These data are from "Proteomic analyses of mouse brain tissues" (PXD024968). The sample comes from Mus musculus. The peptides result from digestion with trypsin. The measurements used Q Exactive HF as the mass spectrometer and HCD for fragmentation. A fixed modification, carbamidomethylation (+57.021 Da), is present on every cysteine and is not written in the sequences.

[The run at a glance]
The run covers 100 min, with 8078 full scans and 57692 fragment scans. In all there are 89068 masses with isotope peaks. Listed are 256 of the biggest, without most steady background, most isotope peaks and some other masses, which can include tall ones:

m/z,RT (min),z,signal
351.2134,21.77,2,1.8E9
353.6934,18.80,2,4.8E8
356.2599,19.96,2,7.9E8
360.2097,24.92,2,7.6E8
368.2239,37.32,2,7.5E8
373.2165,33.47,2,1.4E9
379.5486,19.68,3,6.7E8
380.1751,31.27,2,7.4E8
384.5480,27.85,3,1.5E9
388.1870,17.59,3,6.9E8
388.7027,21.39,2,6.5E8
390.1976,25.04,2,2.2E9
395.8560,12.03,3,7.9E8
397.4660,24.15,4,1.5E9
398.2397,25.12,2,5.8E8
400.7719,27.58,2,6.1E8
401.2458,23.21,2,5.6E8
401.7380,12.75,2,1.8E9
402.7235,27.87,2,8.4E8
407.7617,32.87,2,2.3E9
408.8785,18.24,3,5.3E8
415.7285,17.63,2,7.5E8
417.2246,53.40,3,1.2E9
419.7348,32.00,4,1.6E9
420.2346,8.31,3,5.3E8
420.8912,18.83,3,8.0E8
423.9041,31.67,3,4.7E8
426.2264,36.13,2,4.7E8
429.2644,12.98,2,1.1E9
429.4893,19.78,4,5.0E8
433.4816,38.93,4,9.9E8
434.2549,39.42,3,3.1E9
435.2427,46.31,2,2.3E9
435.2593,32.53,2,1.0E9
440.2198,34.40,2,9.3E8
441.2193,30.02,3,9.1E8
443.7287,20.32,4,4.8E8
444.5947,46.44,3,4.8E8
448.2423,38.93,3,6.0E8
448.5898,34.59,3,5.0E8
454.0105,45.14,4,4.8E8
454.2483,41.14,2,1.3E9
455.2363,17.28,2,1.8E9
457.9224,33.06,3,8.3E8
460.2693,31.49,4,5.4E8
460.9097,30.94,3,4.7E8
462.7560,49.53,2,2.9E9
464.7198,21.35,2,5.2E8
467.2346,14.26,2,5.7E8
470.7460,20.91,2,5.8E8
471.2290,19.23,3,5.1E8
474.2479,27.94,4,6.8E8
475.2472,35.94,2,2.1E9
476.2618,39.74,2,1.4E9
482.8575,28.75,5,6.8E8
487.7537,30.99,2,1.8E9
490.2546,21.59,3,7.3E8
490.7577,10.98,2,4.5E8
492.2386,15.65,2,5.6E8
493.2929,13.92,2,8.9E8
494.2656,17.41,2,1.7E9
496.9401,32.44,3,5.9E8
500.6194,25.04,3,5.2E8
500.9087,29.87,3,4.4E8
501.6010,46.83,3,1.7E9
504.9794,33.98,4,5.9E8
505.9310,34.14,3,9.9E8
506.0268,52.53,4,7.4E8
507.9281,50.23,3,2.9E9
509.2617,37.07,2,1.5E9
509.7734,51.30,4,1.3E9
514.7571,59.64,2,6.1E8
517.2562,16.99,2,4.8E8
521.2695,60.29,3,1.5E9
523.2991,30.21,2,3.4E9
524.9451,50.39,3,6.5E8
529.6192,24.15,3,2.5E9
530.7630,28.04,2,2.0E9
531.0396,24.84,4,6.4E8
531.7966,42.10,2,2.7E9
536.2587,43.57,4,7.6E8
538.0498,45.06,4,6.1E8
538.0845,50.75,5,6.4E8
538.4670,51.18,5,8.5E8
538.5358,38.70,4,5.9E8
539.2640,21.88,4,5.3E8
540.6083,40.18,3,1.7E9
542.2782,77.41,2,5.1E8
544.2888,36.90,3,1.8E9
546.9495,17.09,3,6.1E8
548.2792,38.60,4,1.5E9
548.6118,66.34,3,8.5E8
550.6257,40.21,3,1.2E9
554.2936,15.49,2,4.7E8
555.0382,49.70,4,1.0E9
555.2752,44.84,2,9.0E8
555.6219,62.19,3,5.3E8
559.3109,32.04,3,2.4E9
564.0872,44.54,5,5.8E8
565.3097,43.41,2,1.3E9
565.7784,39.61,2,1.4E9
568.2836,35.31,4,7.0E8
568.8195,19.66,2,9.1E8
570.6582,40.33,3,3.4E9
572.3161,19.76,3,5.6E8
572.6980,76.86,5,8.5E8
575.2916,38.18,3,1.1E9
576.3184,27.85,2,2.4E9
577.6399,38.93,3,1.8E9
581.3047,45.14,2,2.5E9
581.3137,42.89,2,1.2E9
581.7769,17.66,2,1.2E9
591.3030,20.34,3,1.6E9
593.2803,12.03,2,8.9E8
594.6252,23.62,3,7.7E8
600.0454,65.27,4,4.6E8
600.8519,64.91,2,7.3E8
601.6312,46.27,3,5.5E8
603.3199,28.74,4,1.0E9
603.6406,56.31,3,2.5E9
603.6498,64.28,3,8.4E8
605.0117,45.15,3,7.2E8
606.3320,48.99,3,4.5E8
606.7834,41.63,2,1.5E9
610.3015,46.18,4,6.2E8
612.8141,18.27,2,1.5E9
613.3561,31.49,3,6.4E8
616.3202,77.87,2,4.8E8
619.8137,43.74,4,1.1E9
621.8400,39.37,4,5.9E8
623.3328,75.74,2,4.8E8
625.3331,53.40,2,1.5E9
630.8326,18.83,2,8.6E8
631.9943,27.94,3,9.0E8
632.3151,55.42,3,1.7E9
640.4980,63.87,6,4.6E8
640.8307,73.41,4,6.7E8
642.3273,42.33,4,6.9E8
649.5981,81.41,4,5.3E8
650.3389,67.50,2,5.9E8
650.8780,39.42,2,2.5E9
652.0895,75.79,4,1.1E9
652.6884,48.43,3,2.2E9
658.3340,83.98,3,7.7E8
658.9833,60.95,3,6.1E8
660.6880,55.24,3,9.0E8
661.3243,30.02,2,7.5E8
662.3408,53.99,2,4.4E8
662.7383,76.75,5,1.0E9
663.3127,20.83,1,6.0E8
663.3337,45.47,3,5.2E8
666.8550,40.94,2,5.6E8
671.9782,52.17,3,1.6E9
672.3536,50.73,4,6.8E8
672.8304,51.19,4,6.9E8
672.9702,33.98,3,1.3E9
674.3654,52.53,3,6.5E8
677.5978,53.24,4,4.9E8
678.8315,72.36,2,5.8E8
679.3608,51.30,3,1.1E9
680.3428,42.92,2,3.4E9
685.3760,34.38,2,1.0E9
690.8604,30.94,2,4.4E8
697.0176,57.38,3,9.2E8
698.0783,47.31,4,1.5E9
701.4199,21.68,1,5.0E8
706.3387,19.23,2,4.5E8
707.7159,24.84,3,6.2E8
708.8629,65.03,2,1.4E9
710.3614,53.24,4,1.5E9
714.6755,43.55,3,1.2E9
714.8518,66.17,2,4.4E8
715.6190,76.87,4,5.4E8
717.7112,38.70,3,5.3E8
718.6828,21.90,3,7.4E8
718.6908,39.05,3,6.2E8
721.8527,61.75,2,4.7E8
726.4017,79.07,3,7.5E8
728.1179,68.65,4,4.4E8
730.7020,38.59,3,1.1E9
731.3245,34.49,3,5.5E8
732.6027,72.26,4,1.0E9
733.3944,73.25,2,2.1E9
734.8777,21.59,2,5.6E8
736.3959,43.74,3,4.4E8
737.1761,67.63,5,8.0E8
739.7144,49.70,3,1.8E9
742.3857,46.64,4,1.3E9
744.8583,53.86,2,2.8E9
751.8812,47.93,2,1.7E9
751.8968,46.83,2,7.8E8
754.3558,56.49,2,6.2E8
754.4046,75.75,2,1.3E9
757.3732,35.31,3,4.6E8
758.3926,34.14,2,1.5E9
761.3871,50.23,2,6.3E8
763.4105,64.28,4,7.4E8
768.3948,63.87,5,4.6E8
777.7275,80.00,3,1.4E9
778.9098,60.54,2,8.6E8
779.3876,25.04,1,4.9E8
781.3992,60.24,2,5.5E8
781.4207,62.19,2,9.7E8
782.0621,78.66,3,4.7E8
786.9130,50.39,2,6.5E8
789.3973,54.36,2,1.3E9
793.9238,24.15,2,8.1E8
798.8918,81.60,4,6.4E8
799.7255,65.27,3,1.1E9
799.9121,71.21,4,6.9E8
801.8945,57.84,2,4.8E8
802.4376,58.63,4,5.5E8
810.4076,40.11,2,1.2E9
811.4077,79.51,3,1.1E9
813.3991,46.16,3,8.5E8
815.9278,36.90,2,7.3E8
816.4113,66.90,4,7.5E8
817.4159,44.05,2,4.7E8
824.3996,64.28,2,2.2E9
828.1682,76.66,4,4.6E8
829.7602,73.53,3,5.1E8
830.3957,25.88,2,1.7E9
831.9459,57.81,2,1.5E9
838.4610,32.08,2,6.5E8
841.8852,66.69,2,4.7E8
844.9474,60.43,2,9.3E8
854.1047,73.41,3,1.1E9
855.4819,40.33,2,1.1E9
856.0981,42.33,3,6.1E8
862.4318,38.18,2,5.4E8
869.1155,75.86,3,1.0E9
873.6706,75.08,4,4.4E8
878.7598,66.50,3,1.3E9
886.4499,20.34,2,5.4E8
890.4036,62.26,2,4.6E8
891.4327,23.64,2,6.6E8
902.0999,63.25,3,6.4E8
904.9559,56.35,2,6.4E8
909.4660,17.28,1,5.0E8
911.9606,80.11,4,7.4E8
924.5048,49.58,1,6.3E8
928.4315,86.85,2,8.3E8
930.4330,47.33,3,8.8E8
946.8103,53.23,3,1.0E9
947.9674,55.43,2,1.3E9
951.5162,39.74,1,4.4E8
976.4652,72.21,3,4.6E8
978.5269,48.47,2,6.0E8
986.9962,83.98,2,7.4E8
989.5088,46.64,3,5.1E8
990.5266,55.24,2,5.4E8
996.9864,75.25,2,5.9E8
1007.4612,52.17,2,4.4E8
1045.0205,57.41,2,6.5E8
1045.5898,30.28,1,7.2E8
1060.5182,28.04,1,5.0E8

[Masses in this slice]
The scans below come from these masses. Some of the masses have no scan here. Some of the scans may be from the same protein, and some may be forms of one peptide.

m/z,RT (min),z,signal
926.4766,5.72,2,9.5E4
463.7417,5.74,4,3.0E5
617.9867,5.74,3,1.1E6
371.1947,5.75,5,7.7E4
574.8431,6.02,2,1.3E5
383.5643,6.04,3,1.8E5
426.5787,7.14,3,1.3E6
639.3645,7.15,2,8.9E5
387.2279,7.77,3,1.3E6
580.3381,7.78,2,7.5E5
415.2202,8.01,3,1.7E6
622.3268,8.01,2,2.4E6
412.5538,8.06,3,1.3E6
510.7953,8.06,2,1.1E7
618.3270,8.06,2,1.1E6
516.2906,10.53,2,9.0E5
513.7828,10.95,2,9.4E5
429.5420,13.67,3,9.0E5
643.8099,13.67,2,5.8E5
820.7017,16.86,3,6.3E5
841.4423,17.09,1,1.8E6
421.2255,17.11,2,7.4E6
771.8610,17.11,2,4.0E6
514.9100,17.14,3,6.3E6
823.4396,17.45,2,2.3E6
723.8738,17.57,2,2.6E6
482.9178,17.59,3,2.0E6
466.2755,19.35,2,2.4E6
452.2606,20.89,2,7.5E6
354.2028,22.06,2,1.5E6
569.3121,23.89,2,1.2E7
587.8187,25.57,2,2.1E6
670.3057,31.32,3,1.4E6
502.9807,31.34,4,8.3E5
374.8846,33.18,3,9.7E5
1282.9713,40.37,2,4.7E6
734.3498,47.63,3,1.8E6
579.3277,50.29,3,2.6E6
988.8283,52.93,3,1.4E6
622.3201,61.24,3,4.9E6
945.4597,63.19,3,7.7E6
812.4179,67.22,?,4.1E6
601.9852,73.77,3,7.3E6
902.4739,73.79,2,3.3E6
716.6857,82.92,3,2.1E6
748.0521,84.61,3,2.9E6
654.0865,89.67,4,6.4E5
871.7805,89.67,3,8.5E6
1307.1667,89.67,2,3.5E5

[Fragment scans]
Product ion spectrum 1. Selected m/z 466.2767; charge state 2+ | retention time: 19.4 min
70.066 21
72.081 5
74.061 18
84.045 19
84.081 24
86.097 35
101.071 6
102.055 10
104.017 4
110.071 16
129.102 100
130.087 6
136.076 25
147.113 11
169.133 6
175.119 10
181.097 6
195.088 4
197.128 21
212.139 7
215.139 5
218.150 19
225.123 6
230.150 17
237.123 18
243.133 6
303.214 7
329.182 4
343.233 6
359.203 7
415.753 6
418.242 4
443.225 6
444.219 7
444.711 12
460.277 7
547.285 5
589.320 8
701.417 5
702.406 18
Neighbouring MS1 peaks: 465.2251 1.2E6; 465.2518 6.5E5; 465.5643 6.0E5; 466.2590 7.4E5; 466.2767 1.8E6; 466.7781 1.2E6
Matched peaks: 129.102 [y1-H2O]; 86.097 [L/I immonium]; 84.081 [K-NH3 immonium]; 84.045 [E-H2O immonium]; 702.406 [y6]; 74.061 [a1]; 230.150 [b2]; 147.113 [y1]; 102.055 [E immonium]; 589.320 [y5]; 212.139 [b2-H2O]; 130.087 [y1-NH3]; 415.753 [y7^2+]; 343.233 [b3]
Plausible peptides:
1. TKIAELEK, probability 0.70
2. KTLEALEK, probability 0.05
3. something unlisted, probability 0.25
The evidence is split between these peptides.

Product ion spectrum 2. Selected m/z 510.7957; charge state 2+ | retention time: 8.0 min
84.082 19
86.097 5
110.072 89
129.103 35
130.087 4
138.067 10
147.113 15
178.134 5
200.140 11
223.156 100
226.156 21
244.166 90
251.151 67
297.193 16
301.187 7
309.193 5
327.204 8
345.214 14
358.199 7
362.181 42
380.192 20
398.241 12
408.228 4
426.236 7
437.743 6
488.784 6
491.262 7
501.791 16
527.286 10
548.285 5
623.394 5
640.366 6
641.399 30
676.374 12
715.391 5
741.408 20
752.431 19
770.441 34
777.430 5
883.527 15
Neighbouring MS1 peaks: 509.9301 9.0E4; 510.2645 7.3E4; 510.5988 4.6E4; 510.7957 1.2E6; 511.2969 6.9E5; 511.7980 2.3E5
Matched peaks: 223.156 [a2]; 244.166 [y2]; 110.072 [H immonium]; 251.151 [b2]; 362.181 [b3-H2O]; 129.103 [y1-H2O]; 770.441 [y7]; 641.399 [y6]; 226.156 [y2-H2O]; 380.192 [b3]; 84.082 [K-NH3 immonium]; 752.431 [y7-H2O]; 501.791 [precursor-H2O^2+]; 297.193 [int. PAK]; 883.527 [y8]; 147.113 [y1]; 345.214 [y3]; 398.241 [int. PAKT]; 676.374 [b6]; 200.140 [int. AK]; 327.204 [y3-H2O]; 301.187 [int. AKT]; 426.236 [int. EPAK]; 437.743 [b8^2+]; 623.394 [y6-H2O]; 548.285 [b5]; 86.097 [L/I immonium]; 777.430 [b7]; 130.087 [y1-NH3]
Plausible peptides:
1. HIEPAKTPK, probability 0.99

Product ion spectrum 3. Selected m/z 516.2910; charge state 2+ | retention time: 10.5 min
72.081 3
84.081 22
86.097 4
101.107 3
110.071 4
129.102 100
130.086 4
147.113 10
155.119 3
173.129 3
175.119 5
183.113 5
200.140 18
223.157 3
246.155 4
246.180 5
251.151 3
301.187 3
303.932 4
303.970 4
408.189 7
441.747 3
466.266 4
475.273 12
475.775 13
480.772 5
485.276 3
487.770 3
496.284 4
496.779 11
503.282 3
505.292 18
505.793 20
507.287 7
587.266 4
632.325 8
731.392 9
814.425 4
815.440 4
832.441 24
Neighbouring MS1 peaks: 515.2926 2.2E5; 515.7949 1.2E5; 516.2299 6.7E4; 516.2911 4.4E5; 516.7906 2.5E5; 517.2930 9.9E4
Matched peaks: 129.102 [y1-H2O]; 832.441 [y7]; 84.081 [K-NH3 immonium]; 200.140 [b2]; 147.113 [y1]; 731.392 [y6]; 632.325 [y5]; 507.287 [precursor-H2O^2+]; 480.772 [y8^2+]; 183.113 [b2-NH3]; 246.180 [y2]; 130.086 [y1-NH3]; 814.425 [y7-H2O]; 485.276 [y4-H2O]; 503.282 [y4]; 72.081 [V immonium]; 301.187 [b3]; 101.107 [K immonium]
Plausible peptides:
1. AKTVEQEVK, probability 0.99

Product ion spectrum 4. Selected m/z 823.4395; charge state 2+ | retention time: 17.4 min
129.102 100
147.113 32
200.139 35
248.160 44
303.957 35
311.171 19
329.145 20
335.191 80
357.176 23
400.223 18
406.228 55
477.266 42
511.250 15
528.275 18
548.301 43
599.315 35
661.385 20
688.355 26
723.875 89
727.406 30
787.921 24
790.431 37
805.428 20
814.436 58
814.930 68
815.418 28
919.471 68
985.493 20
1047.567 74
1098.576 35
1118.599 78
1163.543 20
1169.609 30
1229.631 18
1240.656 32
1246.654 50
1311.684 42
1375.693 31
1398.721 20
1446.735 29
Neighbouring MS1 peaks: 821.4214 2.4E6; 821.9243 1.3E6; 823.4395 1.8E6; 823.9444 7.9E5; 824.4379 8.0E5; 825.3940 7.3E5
Matched peaks: 129.102 [y1-H2O]; 723.875 [y14^2+]; 335.191 [y3]; 1118.599 [y11]; 1047.567 [y10]; 919.471 [y9]; 814.930 [precursor-NH3^2+]; 814.436 [precursor-H2O^2+]; 406.228 [y4]; 1246.654 [y12]; 248.160 [y2]; 548.301 [y6]; 1311.684 [b13]; 477.266 [y5]; 790.431 [y8]; 599.315 [b6]; 200.139 [b2]; 1098.576 [b10]; 147.113 [y1]; 1240.656 [b12]; 1375.693 [y13]; 1169.609 [b11]; 727.406 [b7]; 1446.735 [y14]; 688.355 [y13^2+]; 787.921 [y15^2+]; 661.385 [y7]; 329.145 [int. AEQ]; 985.493 [b9]; 1398.721 [b14]; 528.275 [b5]; 1229.631 [y12-NH3]; 400.223 [b4]; 511.250 [b5-NH3]
Plausible peptides:
1. AKAEQAKEEIAAASTK, probability 0.99

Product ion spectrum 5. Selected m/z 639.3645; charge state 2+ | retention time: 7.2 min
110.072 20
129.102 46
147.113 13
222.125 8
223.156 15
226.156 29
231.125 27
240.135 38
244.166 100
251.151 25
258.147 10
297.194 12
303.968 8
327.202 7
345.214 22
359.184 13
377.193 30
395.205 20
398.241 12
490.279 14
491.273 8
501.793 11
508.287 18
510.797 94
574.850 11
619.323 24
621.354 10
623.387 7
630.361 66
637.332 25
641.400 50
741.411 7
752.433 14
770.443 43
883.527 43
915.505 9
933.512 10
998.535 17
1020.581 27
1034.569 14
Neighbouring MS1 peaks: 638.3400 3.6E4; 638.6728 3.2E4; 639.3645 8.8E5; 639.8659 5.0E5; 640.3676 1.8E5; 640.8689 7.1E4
Compared with scan 2, this peptide measures about 257.14 Da heavier. The peaks in common include that scan's y1, y2, y3, y6, y7 and y8. Shifted by that mass: that scan's b2 to 508.287 (b4 here), b3 to 637.332 (b5 here), b6 to 933.512 (b8 here), b7 to 1034.569 (b9 here).
Matched peaks: 244.166 [y2]; 510.797 [y9^2+]; 630.361 [precursor-H2O^2+]; 641.400 [y6]; 129.102 [y1-H2O]; 770.443 [y7]; 883.527 [y8]; 240.135 [b2-H2O]; 377.193 [b3-H2O]; 226.156 [y2-H2O]; 1020.581 [y9]; 637.332 [b5]; 251.151 [int. HI]; 619.323 [b5-H2O]; 345.214 [y3]; 110.072 [H immonium]; 395.205 [b3]; 508.287 [b4]; 223.156 [int. HI-CO]; 1034.569 [b9]; 490.279 [b4-H2O]; 752.433 [y7-H2O]; 147.113 [y1]; 359.184 [b6-NH3^2+]; 297.194 [int. PAK]; 398.241 [int. PAKT]; 501.793 [y9-H2O^2+]; 574.850 [y10^2+]; 258.147 [b2]; 933.512 [b8]; 915.505 [b8-H2O]; 327.202 [y3-H2O]; 623.387 [y6-H2O]
Plausible peptides:
1. EKHIEPAKTPK, probability 0.99

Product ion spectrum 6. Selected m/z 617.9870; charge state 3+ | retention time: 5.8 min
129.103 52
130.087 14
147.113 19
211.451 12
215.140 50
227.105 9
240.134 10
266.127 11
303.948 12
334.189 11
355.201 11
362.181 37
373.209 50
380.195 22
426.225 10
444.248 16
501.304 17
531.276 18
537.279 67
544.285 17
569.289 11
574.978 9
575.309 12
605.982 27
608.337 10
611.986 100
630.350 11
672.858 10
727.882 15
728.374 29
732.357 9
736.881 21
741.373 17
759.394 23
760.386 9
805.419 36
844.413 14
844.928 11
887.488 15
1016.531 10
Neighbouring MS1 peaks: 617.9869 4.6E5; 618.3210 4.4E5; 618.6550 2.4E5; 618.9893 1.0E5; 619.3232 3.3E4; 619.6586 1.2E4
Matched peaks: 611.986 [precursor-H2O^3+]; 537.279 [y13^3+]; 129.103 [y1-H2O]; 215.140 [a2]; 373.209 [y3]; 362.181 [b3-H2O]; 805.419 [y13^2+]; 728.374 [y12-NH3^2+]; 759.394 [y6]; 380.195 [b3]; 736.881 [y12^2+]; 147.113 [y1]; 501.304 [y4]; 741.373 [y6-H2O]; 544.285 [y9^2+]; 444.248 [y7^2+]; 887.488 [y7]; 727.882 [y12-H2O^2+]; 130.087 [y1-NH3]; 844.413 [b14-H2O^2+]; 575.309 [y14^3+ iso1]; 266.127 [int. HQ]; 630.350 [y5]; 355.201 [y3-H2O]; 672.858 [y11^2+]; 608.337 [y10^2+]; 1016.531 [y8]; 227.105 [int. PE]; 574.978 [y14^3+]
Plausible peptides:
1. EIHQEKAEKEEKPEK, probability 0.99

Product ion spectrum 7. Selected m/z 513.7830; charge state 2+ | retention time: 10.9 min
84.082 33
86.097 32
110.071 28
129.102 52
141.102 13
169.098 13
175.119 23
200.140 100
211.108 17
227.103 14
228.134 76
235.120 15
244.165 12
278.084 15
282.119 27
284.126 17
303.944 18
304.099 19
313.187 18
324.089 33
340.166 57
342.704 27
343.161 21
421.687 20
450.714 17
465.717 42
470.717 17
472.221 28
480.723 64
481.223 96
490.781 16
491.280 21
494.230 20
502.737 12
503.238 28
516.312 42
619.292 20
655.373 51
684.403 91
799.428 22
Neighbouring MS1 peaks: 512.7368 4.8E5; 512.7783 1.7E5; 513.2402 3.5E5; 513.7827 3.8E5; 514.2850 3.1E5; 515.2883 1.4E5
Matched peaks: 200.140 [a2]; 684.403 [y7]; 228.134 [b2]; 129.102 [y1-H2O]; 516.312 [y5]; 84.082 [K-NH3 immonium]; 86.097 [L/I immonium]; 342.704 [y7^2+]; 799.428 [y8]; 343.161 [b3]; 494.230 [b5-NH3]; 313.187 [int. PSK]; 211.108 [b2-NH3]; 284.126 [int. DPA]
Plausible peptides:
1. NLDPAPSKGK, probability 0.90

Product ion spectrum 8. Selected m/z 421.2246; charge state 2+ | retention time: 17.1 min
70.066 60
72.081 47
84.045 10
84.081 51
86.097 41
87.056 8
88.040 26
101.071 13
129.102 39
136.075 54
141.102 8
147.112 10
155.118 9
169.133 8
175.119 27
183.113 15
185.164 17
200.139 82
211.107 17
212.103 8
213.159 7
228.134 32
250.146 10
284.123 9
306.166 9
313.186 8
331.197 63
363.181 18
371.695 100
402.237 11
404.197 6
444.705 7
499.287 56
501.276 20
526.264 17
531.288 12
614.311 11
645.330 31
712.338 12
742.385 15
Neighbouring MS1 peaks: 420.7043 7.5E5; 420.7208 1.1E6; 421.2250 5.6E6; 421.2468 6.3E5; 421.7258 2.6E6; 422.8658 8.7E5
Against scan 7, the neutral mass is about 185.12 Da lighter. Recurring here: that scan's b2. Moved by the same mass, divided by the ion's charge: that scan's y5 to 331.197 (y3 here), y7 to 499.287 (y5 here), y7^2+ to 250.146 (y5^2+ here), y8 to 614.311 (y6 here).
Matched peaks: 200.139 [a2]; 331.197 [y3]; 70.066 [P immonium]; 499.287 [y5]; 84.081 [K-NH3 immonium]; 86.097 [L/I immonium]; 129.102 [y1-H2O]; 228.134 [b2]; 88.040 [D immonium]; 211.107 [b2-NH3]; 614.311 [y6]; 402.237 [y4]; 250.146 [y5^2+]; 147.112 [y1]; 284.123 [int. DPA]; 87.056 [a1]; 313.186 [y3-H2O]
Plausible peptides:
1. NLDPAPSK, probability 0.99

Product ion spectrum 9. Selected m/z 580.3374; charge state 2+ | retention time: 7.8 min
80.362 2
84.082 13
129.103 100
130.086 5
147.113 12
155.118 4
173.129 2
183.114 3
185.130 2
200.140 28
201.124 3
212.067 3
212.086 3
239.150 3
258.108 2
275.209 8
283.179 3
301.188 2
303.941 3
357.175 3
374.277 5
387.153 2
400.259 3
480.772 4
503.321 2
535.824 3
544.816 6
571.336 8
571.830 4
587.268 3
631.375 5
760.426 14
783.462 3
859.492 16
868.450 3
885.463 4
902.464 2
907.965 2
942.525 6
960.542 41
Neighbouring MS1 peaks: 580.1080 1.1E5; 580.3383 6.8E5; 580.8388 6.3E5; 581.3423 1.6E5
Against scan 3, the neutral mass is about 128.09 Da heavier. Shared peaks include scan 3's b2, b3 and y1. Shifted by that mass: scan 3's y2 to 374.277 (y3 here), y4 to 631.375 (y5 here), y5 to 760.426 (y6 here), y6 to 859.492 (y7 here), y7 to 960.542 (y8 here).
Matched peaks: 129.103 [y1-H2O]; 960.542 [y8]; 200.140 [b2]; 859.492 [y7]; 760.426 [y6]; 84.082 [K-NH3 immonium]; 147.113 [y1]; 571.336 [precursor-H2O^2+]; 275.209 [y2]; 942.525 [y8-H2O]; 544.816 [y9^2+]; 631.375 [y5]; 130.086 [y1-NH3]; 374.277 [y3]; 480.772 [y8^2+]; 885.463 [b8]; 571.830 [precursor-NH3^2+]; 400.259 [b4]; 183.114 [b2-NH3]; 201.124 [int. TV]; 283.179 [b3-H2O]; 868.450 [b8-NH3]; 301.188 [b3]; 387.153 [int. EQE]; 503.321 [y4]; 173.129 [int. TV-CO]; 258.108 [int. EQ]
Plausible peptides:
1. AKTVEQEVKK, probability 0.99

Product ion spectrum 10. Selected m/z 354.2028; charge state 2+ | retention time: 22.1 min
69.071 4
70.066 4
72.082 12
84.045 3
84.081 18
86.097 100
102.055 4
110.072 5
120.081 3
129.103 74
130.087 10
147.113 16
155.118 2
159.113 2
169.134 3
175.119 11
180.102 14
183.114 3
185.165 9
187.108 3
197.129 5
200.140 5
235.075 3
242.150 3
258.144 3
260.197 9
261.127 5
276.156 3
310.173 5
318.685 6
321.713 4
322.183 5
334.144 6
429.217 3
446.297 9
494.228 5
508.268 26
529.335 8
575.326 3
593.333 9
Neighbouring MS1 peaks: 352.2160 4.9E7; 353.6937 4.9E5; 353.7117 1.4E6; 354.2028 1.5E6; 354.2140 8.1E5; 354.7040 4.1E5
Matched peaks: -
Plausible peptides: unknown

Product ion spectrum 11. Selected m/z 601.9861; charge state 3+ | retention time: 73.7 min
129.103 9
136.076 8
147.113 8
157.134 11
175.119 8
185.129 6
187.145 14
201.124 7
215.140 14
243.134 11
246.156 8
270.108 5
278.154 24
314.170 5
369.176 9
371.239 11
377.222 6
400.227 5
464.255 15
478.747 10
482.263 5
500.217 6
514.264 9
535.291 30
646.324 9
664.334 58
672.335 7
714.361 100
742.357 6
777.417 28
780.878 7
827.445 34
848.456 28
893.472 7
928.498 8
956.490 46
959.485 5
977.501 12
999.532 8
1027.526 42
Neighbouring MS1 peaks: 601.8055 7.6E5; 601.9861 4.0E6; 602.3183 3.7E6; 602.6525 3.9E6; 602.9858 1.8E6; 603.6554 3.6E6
Matched peaks: 714.361 [b6]; 664.334 [y6]; 956.490 [b8]; 1027.526 [b9]; 827.445 [b7]; 535.291 [y5]; 777.417 [y7]; 848.456 [y8]; 278.154 [y2]; 464.255 [y4]; 187.145 [a2]; 215.140 [b2]; 977.501 [y9]; 243.134 [int. IE]; 157.134 [int. AI-CO]; 371.239 [b3]; 478.747 [b8^2+]; 514.264 [b9^2+]; 129.103 [y1-H2O]; 646.324 [y6-H2O]; 147.113 [y1]; 999.532 [a9]; 928.498 [a8]; 377.222 [y3]; 185.129 [int. AI]; 959.485 [y9-H2O]; 314.170 [int. IEA]
Plausible peptides:
1. TIRPMDIEAIEASVMK, probability 0.99

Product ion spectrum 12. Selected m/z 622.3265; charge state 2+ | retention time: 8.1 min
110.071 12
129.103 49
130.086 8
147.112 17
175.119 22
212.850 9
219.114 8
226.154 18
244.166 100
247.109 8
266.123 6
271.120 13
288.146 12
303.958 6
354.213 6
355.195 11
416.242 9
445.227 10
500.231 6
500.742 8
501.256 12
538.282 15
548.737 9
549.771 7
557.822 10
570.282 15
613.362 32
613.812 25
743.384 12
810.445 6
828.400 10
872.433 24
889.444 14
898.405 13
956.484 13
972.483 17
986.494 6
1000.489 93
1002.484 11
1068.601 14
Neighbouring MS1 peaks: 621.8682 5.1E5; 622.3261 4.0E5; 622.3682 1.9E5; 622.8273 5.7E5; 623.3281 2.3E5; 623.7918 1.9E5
Matched peaks: 244.166 [y2]; 1000.489 [b8]; 129.103 [y1-H2O]; 613.812 [precursor-NH3^2+]; 872.433 [b7]; 226.154 [y2-H2O]; 972.483 [a8]; 147.112 [y1]; 271.120 [b2-NH3]; 743.384 [b6]; 288.146 [b2]; 355.195 [y3-NH3]; 828.400 [y7]; 416.242 [b3]; 500.742 [b8^2+]; 130.086 [y1-NH3]; 354.213 [y3-H2O]
Plausible peptides:
1. MRKPTEEQPK, probability 0.99

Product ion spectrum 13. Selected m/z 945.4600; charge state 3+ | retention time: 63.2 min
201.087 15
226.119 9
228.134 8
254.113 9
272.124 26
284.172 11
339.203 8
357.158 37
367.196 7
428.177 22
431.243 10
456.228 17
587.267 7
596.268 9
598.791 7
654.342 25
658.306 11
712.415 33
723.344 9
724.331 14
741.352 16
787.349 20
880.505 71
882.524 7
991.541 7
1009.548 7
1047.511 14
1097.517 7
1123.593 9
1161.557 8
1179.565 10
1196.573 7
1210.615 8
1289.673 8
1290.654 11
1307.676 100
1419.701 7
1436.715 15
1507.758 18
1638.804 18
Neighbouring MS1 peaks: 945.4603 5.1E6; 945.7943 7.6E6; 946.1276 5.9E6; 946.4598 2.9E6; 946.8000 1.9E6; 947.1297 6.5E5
Matched peaks: 1307.676 [y12]; 880.505 [y8]; 357.158 [int. QPM]; 712.415 [y6]; 272.124 [b3]; 654.342 [y12^2+]; 428.177 [int. EPSN]; 1507.758 [y14]; 1638.804 [y15]; 456.228 [int. PMQV]; 741.352 [b7]; 201.087 [b2]; 1436.715 [y13]; 1047.511 [y19^2+]; 724.331 [b7-NH3]; 284.172 [y2]; 1290.654 [y12-NH3]; 658.306 [int. PMQVMA]; 431.243 [y3]; 254.113 [b3-H2O]; 596.268 [b6-NH3]; 1123.593 [y10]; 226.119 [int. QP]; 723.344 [b7-H2O]; 1210.615 [y11]; 228.134 [int. LN]; 1289.673 [y12-H2O]; 1009.548 [y9]; 991.541 [y9-H2O]; 1196.573 [b11]; 587.267 [int. PMQVM]; 1419.701 [y13-NH3]; 367.196 [b4-H2O]
Plausible peptides:
1. EAALNNQPMQVMAEPSNEPAPALFHK, probability 0.99

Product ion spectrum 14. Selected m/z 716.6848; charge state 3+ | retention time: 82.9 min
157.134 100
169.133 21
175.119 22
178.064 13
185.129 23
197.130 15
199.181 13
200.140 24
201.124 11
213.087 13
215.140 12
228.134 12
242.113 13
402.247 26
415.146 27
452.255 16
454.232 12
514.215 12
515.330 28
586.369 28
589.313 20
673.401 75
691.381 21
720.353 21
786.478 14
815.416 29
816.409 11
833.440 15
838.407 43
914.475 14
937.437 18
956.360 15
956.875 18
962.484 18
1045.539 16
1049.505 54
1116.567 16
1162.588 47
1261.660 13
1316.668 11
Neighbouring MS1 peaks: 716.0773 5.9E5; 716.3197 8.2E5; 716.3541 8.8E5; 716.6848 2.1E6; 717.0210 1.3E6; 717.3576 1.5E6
Matched peaks: -
Plausible peptides: not identified

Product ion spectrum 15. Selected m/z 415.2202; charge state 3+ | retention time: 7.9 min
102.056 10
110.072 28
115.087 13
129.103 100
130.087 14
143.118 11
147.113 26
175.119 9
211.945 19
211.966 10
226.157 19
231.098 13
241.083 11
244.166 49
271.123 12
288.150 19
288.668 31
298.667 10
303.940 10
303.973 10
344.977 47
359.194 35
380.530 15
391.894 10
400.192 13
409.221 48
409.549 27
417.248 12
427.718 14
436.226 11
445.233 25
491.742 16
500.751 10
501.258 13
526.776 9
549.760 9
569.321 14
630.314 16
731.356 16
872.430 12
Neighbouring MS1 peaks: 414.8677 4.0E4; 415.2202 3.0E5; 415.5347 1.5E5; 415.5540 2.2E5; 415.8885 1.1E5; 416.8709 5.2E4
The same neutral mass as scan 12, in a different charge state and at about the same time. Shared peaks include scan 12's b2, b7, b8^2+, y1 and y2.
Matched peaks: 129.103 [y1-H2O]; 244.166 [y2]; 409.221 [precursor-H2O^3+]; 409.549 [precursor-NH3^3+]; 147.113 [y1]; 288.150 [b2]; 226.157 [y2-H2O]; 731.356 [y6]; 630.314 [y5]; 491.742 [b8-H2O^2+]; 130.087 [y1-NH3]; 427.718 [b7-H2O^2+]; 501.258 [y4]; 271.123 [b2-NH3]; 872.430 [b7]; 102.056 [E immonium]; 500.751 [b8^2+]; 298.667 [b5-H2O^2+]
Plausible peptides:
1. MRKPTEEQPK, probability 0.99

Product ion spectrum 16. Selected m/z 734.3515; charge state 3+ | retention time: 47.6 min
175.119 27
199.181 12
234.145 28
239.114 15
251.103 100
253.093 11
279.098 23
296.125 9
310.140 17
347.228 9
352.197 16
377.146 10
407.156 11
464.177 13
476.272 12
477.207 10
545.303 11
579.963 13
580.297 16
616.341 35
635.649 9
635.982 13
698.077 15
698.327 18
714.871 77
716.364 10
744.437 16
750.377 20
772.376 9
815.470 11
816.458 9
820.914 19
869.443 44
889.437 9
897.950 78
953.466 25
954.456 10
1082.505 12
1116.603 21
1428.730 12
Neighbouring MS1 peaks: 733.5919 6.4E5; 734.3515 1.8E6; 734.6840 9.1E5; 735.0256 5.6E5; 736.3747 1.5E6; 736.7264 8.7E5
Matched peaks: 251.103 [a2]; 897.950 [y16^2+]; 714.871 [y12^2+]; 869.443 [y15^2+]; 234.145 [y2]; 953.466 [y17-NH3^2+]; 279.098 [b2]; 820.914 [y14^2+]; 310.140 [int. PPD]; 464.177 [b4]; 476.272 [y4]; 1428.730 [y12]; 407.156 [b3]; 347.228 [y3]; 772.376 [y13^2+]; 889.437 [y16-NH3^2+]
Plausible peptides:
1. DYQGPPDPQRVEVEDEISK, probability 0.99

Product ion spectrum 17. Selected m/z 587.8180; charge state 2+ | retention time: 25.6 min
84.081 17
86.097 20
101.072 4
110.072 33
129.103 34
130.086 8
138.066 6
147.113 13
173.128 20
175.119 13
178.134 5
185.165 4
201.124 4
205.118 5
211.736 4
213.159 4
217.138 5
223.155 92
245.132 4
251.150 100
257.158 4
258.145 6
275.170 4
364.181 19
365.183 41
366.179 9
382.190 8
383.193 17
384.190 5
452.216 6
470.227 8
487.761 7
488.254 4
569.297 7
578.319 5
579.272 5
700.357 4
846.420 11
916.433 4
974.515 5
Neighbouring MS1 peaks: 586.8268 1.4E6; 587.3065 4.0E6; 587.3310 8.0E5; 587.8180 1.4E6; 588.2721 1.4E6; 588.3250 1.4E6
Matched peaks: 129.103 [y1-H2O]; 173.128 [a2]; 86.097 [L/I immonium]; 84.081 [K-NH3 immonium]; 147.113 [y1]; 846.420 [y7]; 130.086 [y1-NH3]; 487.761 [y8^2+]; 258.145 [y2-NH3]; 974.515 [y8]; 201.124 [b2]; 275.170 [y2]; 101.072 [Q immonium]
Plausible peptides:
1. SLKDEDVLQK, probability 0.90

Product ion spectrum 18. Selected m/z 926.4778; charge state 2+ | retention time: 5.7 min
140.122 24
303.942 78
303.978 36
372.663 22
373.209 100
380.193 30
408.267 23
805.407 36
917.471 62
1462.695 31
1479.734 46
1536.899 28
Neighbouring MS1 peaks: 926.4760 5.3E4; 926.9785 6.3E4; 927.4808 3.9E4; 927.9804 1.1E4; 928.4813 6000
Same neutral mass as scan 6, at another charge and at about the same time. The peaks in common include that scan's b3, y3 and y13^2+.
Matched peaks: 373.209 [y3]; 917.471 [precursor-H2O^2+]; 1479.734 [b12]; 805.407 [y13^2+]; 1462.695 [b12-NH3]; 380.193 [b3]
Plausible peptides:
1. EIHQEKAEKEEKPEK, probability 0.60
2. something unlisted, probability 0.40

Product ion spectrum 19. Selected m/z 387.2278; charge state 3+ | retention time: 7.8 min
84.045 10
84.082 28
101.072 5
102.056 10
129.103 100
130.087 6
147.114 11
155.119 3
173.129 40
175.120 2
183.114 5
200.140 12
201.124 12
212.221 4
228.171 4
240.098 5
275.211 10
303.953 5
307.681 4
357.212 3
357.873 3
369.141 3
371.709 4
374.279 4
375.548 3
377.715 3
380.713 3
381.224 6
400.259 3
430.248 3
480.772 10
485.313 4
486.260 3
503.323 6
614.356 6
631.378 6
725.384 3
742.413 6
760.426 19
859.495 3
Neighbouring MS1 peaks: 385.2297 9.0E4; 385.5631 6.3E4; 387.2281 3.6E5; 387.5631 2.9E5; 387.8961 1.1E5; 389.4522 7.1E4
Same neutral mass as scan 9, in a different charge state and at about the same time. Recurring here: scan 9's y1, y2, y3, y4, y5, y6, y7 and y8^2+.
Matched peaks: 129.103 [y1-H2O]; 84.082 [K-NH3 immonium]; 760.426 [y6]; 200.140 [b2]; 147.114 [y1]; 84.045 [E-H2O immonium]; 480.772 [y8^2+]; 275.211 [y2]; 102.056 [E immonium]; 503.323 [y4]; 742.413 [y6-H2O]; 381.224 [precursor-H2O^3+]; 130.087 [y1-NH3]; 614.356 [y5-NH3]; 631.378 [y5]; 101.072 [Q immonium]; 183.114 [b2-NH3]; 485.313 [y4-H2O]; 374.279 [y3]; 371.709 [y6-H2O^2+]; 307.681 [y5-NH3^2+]; 859.495 [y7]; 400.259 [b4]; 430.248 [y7^2+]; 380.713 [y6^2+]
Plausible peptides:
1. AKTVEQEVKK, probability 0.99

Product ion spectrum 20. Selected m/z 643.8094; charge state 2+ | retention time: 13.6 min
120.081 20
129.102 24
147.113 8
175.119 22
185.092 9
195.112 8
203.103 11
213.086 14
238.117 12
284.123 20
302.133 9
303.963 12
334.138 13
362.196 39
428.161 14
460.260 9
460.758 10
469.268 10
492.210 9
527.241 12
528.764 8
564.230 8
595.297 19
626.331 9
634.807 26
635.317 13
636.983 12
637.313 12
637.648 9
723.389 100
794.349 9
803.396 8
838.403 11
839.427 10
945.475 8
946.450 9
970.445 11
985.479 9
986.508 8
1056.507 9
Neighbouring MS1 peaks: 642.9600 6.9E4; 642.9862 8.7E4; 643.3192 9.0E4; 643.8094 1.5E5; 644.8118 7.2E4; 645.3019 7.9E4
Matched peaks: 723.389 [y6]; 362.196 [y6^2+]; 634.807 [precursor-H2O^2+]; 129.102 [y1-H2O]; 120.081 [F immonium]; 284.123 [b3-H2O]; 213.086 [b2-H2O]; 334.138 [int. AFD]; 838.403 [y7]; 203.103 [a2]; 985.479 [y8]; 1056.507 [y9]; 302.133 [b3]; 626.331 [y5]; 564.230 [b5]; 147.113 [y1]; 528.764 [y9^2+]
Plausible peptides:
1. ETAFDPHEGRK, probability 0.99

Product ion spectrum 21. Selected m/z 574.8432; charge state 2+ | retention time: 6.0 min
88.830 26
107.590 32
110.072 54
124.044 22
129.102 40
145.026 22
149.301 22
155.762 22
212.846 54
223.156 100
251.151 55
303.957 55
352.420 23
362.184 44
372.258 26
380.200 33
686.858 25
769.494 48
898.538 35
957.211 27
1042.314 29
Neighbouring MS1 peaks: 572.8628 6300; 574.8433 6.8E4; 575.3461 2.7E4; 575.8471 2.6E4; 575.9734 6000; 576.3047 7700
Relative to scan 2, this peptide measures about 128.10 Da heavier. The peaks in common include scan 2's b2. Shifted by that mass: that scan's y2 to 372.258 (y3 here), y6 to 769.494 (y7 here), y7 to 898.538 (y8 here).
Matched peaks: 223.156 [a2]; 251.151 [b2]; 110.072 [H immonium]; 769.494 [y7]; 362.184 [b3-H2O]; 129.102 [y1-H2O]; 898.538 [y8]; 372.258 [y3]
Plausible peptides:
1. HIEPAKTPKK, probability 0.90

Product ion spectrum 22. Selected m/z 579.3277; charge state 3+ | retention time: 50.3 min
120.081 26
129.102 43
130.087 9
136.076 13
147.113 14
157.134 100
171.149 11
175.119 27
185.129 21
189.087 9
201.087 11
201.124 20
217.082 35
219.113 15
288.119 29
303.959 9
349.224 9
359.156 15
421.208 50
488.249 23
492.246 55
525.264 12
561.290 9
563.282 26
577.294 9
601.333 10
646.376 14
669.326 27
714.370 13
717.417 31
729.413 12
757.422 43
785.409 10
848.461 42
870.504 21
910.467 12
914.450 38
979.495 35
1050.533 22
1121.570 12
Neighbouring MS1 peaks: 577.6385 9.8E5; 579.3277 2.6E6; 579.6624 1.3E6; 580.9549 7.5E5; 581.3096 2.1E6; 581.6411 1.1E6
Matched peaks: 757.422 [y7]; 848.461 [b8-H2O]; 175.119 [y1]; 488.249 [y4]; 870.504 [y8]; 729.413 [b7]; 601.333 [y5]
Plausible peptides:
1. ATSKLDLHLGVLPTDR, probability 0.90

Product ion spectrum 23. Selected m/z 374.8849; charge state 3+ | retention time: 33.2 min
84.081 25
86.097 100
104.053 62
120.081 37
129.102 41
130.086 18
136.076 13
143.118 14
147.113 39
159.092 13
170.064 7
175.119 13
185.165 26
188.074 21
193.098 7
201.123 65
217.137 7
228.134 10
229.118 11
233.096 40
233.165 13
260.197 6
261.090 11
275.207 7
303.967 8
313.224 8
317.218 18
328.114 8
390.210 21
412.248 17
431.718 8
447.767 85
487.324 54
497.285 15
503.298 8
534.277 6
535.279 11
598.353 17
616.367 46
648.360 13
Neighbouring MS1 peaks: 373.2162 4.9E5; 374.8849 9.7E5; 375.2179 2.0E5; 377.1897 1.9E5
Matched peaks: 86.097 [L/I immonium]; 447.767 [y9^2+]; 201.123 [a2]; 412.248 [y8^2+]; 497.285 [y5]; 175.119 [y1]; 229.118 [b2]
Plausible peptides:
1. DLAGRLPAGPR, probability 0.90

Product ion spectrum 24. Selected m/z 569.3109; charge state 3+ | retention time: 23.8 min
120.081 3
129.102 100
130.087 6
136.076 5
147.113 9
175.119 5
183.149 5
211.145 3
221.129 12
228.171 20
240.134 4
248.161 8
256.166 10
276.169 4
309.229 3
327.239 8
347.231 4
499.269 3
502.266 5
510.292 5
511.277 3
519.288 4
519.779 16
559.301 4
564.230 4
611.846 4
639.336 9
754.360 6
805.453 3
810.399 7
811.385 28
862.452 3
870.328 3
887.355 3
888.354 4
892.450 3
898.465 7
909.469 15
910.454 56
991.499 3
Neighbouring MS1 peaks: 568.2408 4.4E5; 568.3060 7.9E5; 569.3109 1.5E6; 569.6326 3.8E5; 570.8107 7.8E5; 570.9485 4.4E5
Matched peaks: 898.465 [y8]; 175.119 [y1]; 240.134 [b2-H2O]; 611.846 [y11^2+]
Plausible peptides:
1. KEPEPVKPLEEAPSR, probability 0.60
2. something unlisted, probability 0.40

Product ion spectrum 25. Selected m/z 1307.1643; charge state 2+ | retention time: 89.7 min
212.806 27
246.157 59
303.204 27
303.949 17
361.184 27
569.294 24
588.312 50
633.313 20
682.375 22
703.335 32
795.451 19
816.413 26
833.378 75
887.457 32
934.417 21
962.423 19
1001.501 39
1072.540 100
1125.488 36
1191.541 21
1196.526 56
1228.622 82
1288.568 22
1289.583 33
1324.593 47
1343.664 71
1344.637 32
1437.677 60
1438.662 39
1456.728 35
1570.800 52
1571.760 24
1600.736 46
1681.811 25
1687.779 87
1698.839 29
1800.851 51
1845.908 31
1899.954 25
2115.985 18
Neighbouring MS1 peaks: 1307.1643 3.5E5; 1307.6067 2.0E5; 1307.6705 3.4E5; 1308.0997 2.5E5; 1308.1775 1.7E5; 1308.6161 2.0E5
Matched peaks: 1687.779 [y14]; 833.378 [y7]; 1437.677 [y12]; 246.157 [y2]; 1196.526 [y10]; 1800.851 [y15]; 1324.593 [y11]; 1600.736 [y13]; 1125.488 [y9]; 1899.954 [y16]; 633.313 [y5]; 962.423 [y8]; 795.451 [b8-H2O]; 2115.985 [y18]
Plausible peptides:
1. LLSIASEVLSYLQAYEEASHYAR, probability 0.99
Probably mixed in: IYDDDFFQNLDGVANALDNIDAR [z=2] - 361.184 [y3]; 588.312 [y5]; 703.335 [y6]; 887.457 [y8]; 1001.501 [y9]; 1072.540 [y10]; 1228.622 [y12]; 1456.728 [y14]; 1698.839 [y16]; 1845.908 [y17]

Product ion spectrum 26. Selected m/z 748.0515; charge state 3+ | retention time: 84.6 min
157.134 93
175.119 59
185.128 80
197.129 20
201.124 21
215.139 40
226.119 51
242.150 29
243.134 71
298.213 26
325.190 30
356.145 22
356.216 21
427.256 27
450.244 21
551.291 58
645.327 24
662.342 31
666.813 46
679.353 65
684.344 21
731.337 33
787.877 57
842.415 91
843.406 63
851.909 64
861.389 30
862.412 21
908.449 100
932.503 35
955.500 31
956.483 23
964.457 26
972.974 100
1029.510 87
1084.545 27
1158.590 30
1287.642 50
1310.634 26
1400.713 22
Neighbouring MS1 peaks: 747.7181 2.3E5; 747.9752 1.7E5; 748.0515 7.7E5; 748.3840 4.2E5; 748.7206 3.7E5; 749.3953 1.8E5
Matched peaks: -
Plausible peptides: unidentified

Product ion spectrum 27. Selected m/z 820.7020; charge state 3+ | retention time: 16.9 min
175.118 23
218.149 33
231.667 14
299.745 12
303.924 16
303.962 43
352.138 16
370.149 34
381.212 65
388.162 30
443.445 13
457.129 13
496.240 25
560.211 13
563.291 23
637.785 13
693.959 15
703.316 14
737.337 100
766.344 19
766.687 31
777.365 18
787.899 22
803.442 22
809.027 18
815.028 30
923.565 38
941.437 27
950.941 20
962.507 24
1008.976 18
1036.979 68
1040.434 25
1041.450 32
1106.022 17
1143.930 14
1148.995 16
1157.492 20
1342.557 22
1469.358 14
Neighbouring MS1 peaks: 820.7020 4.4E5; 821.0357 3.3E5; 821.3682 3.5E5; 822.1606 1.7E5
Matched peaks: 737.337 [y20^3+]; 1036.979 [y19^2+]; 381.212 [y3]; 370.149 [b3-H2O]; 218.149 [y2]; 815.028 [precursor-NH3^3+]; 388.162 [b3]; 941.437 [y8]; 496.240 [y4]; 1040.434 [b19^2+]; 1157.492 [b21^2+]; 950.941 [y17^2+]; 766.344 [y21^3+]; 1148.995 [y21^2+]; 560.211 [b5]
Plausible peptides:
1. YSHGDSTKLEESNASSRDDYAK, probability 0.90

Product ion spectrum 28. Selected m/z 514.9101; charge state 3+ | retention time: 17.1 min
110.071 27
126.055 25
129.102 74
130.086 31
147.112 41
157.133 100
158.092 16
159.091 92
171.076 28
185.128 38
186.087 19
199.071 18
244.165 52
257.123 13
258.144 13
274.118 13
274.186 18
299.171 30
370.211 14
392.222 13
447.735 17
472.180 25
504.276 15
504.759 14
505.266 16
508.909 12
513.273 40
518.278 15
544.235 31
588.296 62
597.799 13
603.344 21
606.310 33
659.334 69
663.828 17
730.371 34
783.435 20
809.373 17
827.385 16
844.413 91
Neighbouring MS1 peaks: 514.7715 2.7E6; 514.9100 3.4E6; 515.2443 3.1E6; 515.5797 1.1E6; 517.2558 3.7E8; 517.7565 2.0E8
Matched peaks: 159.091 [W immonium]; 129.102 [y1-H2O]; 147.112 [y1]; 513.273 [y8^2+]; 606.310 [y9^2+]; 130.086 [y1-NH3]; 110.071 [H immonium]; 783.435 [y6]; 199.071 [b2-H2O]; 447.735 [y7-NH3^2+]; 663.828 [y10^2+]; 518.278 [y4]; 504.759 [y8-NH3^2+]; 258.144 [y2-H2O]; 392.222 [y6^2+]; 597.799 [y9-NH3^2+]; 508.909 [precursor-H2O^3+]
Plausible peptides:
1. ESDWNQHKELEK, probability 0.99
Probably mixed in: AINAAGASEPK [z=2] - 185.128 [b2]; 244.165 [y2]; 299.171 [b3]; 370.211 [b4]; 588.296 [y6]; 659.334 [y7]; 730.371 [y8]; 844.413 [y9]

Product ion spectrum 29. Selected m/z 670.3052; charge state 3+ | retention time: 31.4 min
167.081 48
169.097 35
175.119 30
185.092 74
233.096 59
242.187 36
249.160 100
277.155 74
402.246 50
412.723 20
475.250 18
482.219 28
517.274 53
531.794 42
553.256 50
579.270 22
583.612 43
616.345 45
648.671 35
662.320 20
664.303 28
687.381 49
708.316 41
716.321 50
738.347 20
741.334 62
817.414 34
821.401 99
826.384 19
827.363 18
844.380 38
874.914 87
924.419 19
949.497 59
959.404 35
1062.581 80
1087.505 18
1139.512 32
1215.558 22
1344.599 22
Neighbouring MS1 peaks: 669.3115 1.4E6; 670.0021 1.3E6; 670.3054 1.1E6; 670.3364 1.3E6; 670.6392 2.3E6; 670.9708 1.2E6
Matched peaks: 874.914 [y14^2+]; 741.334 [y11^2+]; 233.096 [a2]; 716.321 [y5]; 553.256 [y4]; 583.612 [y14^3+]; 844.380 [y6]; 959.404 [y7]; 175.119 [y1]; 482.219 [y3]; 664.303 [precursor-H2O^3+]; 1344.599 [y10]; 1215.558 [y9]; 826.384 [y13^2+]; 1087.505 [y8]
Plausible peptides:
1. EMPAVHEQKDQYAFCR, probability 0.99

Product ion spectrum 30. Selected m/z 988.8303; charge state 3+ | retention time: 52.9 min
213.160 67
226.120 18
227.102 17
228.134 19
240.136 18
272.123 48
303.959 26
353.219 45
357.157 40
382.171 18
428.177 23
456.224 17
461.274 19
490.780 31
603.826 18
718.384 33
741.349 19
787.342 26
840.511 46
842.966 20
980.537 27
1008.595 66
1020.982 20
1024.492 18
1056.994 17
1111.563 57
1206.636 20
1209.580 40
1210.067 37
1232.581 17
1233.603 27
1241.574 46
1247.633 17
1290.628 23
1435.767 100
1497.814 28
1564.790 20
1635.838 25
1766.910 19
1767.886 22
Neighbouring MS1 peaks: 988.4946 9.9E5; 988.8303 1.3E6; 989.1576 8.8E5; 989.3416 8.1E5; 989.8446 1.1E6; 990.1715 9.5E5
Matched peaks: 1435.767 [y13]; 1008.595 [y9]; 1111.563 [y20^2+]; 272.123 [b3]; 840.511 [y7]; 353.219 [int. APAL]; 357.157 [int. QPM]; 718.384 [y13^2+]; 1635.838 [y15]; 428.177 [int. EPSN]; 1564.790 [y14]; 1766.910 [y16]; 741.349 [b7]; 240.136 [int. APA]; 456.224 [int. PMQV]
Plausible peptides:
1. EAALNNQPMQVMAEPSNEPAPALFHKK with an M+2 precursor, probability 0.90

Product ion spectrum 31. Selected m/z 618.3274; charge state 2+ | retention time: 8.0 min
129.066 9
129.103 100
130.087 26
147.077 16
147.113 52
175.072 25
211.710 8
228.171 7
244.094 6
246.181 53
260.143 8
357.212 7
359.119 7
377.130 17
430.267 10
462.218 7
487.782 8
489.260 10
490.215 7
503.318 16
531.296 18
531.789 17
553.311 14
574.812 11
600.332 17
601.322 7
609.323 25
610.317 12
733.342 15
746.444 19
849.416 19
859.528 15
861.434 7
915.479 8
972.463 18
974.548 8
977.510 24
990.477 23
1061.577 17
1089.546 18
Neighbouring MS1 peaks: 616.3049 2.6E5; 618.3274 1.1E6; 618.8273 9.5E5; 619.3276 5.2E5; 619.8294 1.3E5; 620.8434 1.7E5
Matched peaks: 129.103 [y1-H2O]; 246.181 [y2]; 147.113 [y1]; 130.087 [y1-NH3]; 609.323 [precursor-H2O^2+]; 175.072 [b2]; 990.477 [b9]; 746.444 [y6]; 972.463 [b9-H2O]; 1089.546 [b10]; 531.296 [y9^2+]; 377.130 [b4]; 600.332 [y5-H2O]; 1061.577 [y9]; 147.077 [a2]; 503.318 [y4]; 733.342 [b7]; 859.528 [y7]; 574.812 [y10^2+]; 430.267 [y7^2+]; 487.782 [y8^2+]; 974.548 [y8]; 228.171 [y2-H2O]; 462.218 [a5]; 490.215 [b5]; 359.119 [b4-H2O]; 861.434 [b8]; 601.322 [y5-NH3]; 357.212 [y3-H2O]; 244.094 [b3-H2O]
Plausible peptides:
1. SSSDLKDKEVK, probability 0.99

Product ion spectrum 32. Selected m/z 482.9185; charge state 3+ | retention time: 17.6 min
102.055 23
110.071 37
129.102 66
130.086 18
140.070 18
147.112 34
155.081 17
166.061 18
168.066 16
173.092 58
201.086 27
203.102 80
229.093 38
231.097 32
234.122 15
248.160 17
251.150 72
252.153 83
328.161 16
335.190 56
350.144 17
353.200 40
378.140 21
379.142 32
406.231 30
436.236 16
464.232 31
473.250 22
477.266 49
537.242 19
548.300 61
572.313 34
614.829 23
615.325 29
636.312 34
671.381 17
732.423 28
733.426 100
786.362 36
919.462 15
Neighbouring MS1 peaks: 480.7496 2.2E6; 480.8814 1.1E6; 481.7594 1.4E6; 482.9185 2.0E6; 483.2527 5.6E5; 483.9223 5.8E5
Compared with scan 4, this peptide measures about 199.13 Da lighter. The peaks in common include that scan's y1, y2, y3, y4, y5, y6 and y9. Shifted by that mass: that scan's b4 to 201.086 (b2 here), b9 to 786.362 (b7 here).
Matched peaks: 129.102 [y1-H2O]; 548.300 [y6]; 173.092 [a2]; 335.190 [y3]; 477.266 [y5]; 786.362 [b7]; 147.112 [y1]; 406.231 [y4]; 615.325 [y12-NH3^2+]; 201.086 [b2]; 614.829 [y12-H2O^2+]; 102.055 [E immonium]; 130.086 [y1-NH3]; 248.160 [y2]; 919.462 [y9]
Plausible peptides:
1. AEQAKEEIAAASTK, probability 0.99

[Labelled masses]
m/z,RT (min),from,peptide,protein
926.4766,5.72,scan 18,EIHQEKAEKEEKPEK (uncertain),"Trdn, if the peptide is right"
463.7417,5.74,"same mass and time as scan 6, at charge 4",EIHQEKAEKEEKPEK,Trdn
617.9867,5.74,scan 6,EIHQEKAEKEEKPEK,Trdn
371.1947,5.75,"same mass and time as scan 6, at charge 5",EIHQEKAEKEEKPEK,Trdn
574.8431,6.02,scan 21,HIEPAKTPKK,Trdn
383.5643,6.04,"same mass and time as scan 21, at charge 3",HIEPAKTPKK,Trdn
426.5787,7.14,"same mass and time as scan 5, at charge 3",EKHIEPAKTPK,Trdn
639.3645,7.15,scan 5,EKHIEPAKTPK,Trdn
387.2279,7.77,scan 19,AKTVEQEVKK,Trdn
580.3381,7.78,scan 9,AKTVEQEVKK,Trdn
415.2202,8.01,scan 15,MRKPTEEQPK,Trdn
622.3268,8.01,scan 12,MRKPTEEQPK,Trdn
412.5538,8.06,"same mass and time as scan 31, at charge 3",SSSDLKDKEVK,Trdn
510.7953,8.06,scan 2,HIEPAKTPK,Trdn
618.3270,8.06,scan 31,SSSDLKDKEVK,Trdn
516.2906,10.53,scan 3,AKTVEQEVK,Trdn
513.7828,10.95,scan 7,NLDPAPSKGK,Slc37a4
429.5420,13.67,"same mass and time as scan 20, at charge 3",ETAFDPHEGRK,Ppp1r3a
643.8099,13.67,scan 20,ETAFDPHEGRK,Ppp1r3a
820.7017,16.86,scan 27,YSHGDSTKLEESNASSRDDYAK,Ppp1r3a
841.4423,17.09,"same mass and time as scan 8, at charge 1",NLDPAPSK,Slc37a4
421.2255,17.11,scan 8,NLDPAPSK,Slc37a4
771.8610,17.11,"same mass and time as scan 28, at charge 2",ESDWNQHKELEK,Bin1
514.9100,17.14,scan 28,ESDWNQHKELEK,Bin1
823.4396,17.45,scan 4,AKAEQAKEEIAAASTK,Trdn
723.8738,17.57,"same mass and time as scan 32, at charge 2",AEQAKEEIAAASTK,Trdn
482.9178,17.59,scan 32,AEQAKEEIAAASTK,Trdn
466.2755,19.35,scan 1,TKIAELEK (uncertain),-
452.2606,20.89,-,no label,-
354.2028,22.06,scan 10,no label,-
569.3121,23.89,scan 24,KEPEPVKPLEEAPSR (uncertain),"Ppp1r3a, if the peptide is right"
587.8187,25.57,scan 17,SLKDEDVLQK,Tecr
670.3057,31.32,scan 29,EMPAVHEQKDQYAFCR,Trdn
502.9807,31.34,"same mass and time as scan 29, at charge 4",EMPAVHEQKDQYAFCR,Trdn
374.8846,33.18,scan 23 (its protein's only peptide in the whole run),DLAGRLPAGPR,Phb2 (rests on one peptide)
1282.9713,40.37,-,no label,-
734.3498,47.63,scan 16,DYQGPPDPQRVEVEDEISK,Myom3
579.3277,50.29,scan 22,ATSKLDLHLGVLPTDR,Ppp1r3a
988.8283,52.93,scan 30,EAALNNQPMQVMAEPSNEPAPALFHKK with an M+2 precursor,Smyd1
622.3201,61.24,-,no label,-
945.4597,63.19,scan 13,EAALNNQPMQVMAEPSNEPAPALFHK,Smyd1
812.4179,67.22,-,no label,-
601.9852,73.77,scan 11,TIRPMDIEAIEASVMK,Pdhb
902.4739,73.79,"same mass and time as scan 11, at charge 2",TIRPMDIEAIEASVMK,Pdhb
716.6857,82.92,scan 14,no label,-
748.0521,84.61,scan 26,no label,-
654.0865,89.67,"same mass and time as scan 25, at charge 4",LLSIASEVLSYLQAYEEASHYAR,Smyd1
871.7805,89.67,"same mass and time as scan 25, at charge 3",LLSIASEVLSYLQAYEEASHYAR,Smyd1
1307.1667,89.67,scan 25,LLSIASEVLSYLQAYEEASHYAR,Smyd1

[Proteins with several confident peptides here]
- Scans 2, 3, 4, 5, 6, 9, 12, 15, 19, 21, 29, 31 and 32: 11 peptides of Triadin (Trdn, E9Q9K5). These scans cover residues 143-157, 254-269, 378-387, 395-406, 418-433, 444-453 and 459-469 of its 693 residues. Scan 18 may belong here too.
- Scans 7 and 8: 2 peptides of Solute carrier family 37 (glucose-6-phosphate transporter), member 4 (Slc37a4, A0A1L1SUI3). These scans cover residues 198-207 of its 450 residues.
- Scans 13, 25 and 30: 3 peptides of Histone-lysine N-methyltransferase Smyd1 (Smyd1, P97443). These scans cover residues 353-375 and 463-489 of its 490 residues.
- Scans 20, 22 and 27: 3 peptides of Protein phosphatase 1 regulatory subunit 3A (Ppp1r3a, Q99MR9). These scans cover residues 477-498, 747-757 and 835-850 of its 1089 residues. Scan 24 may belong here too.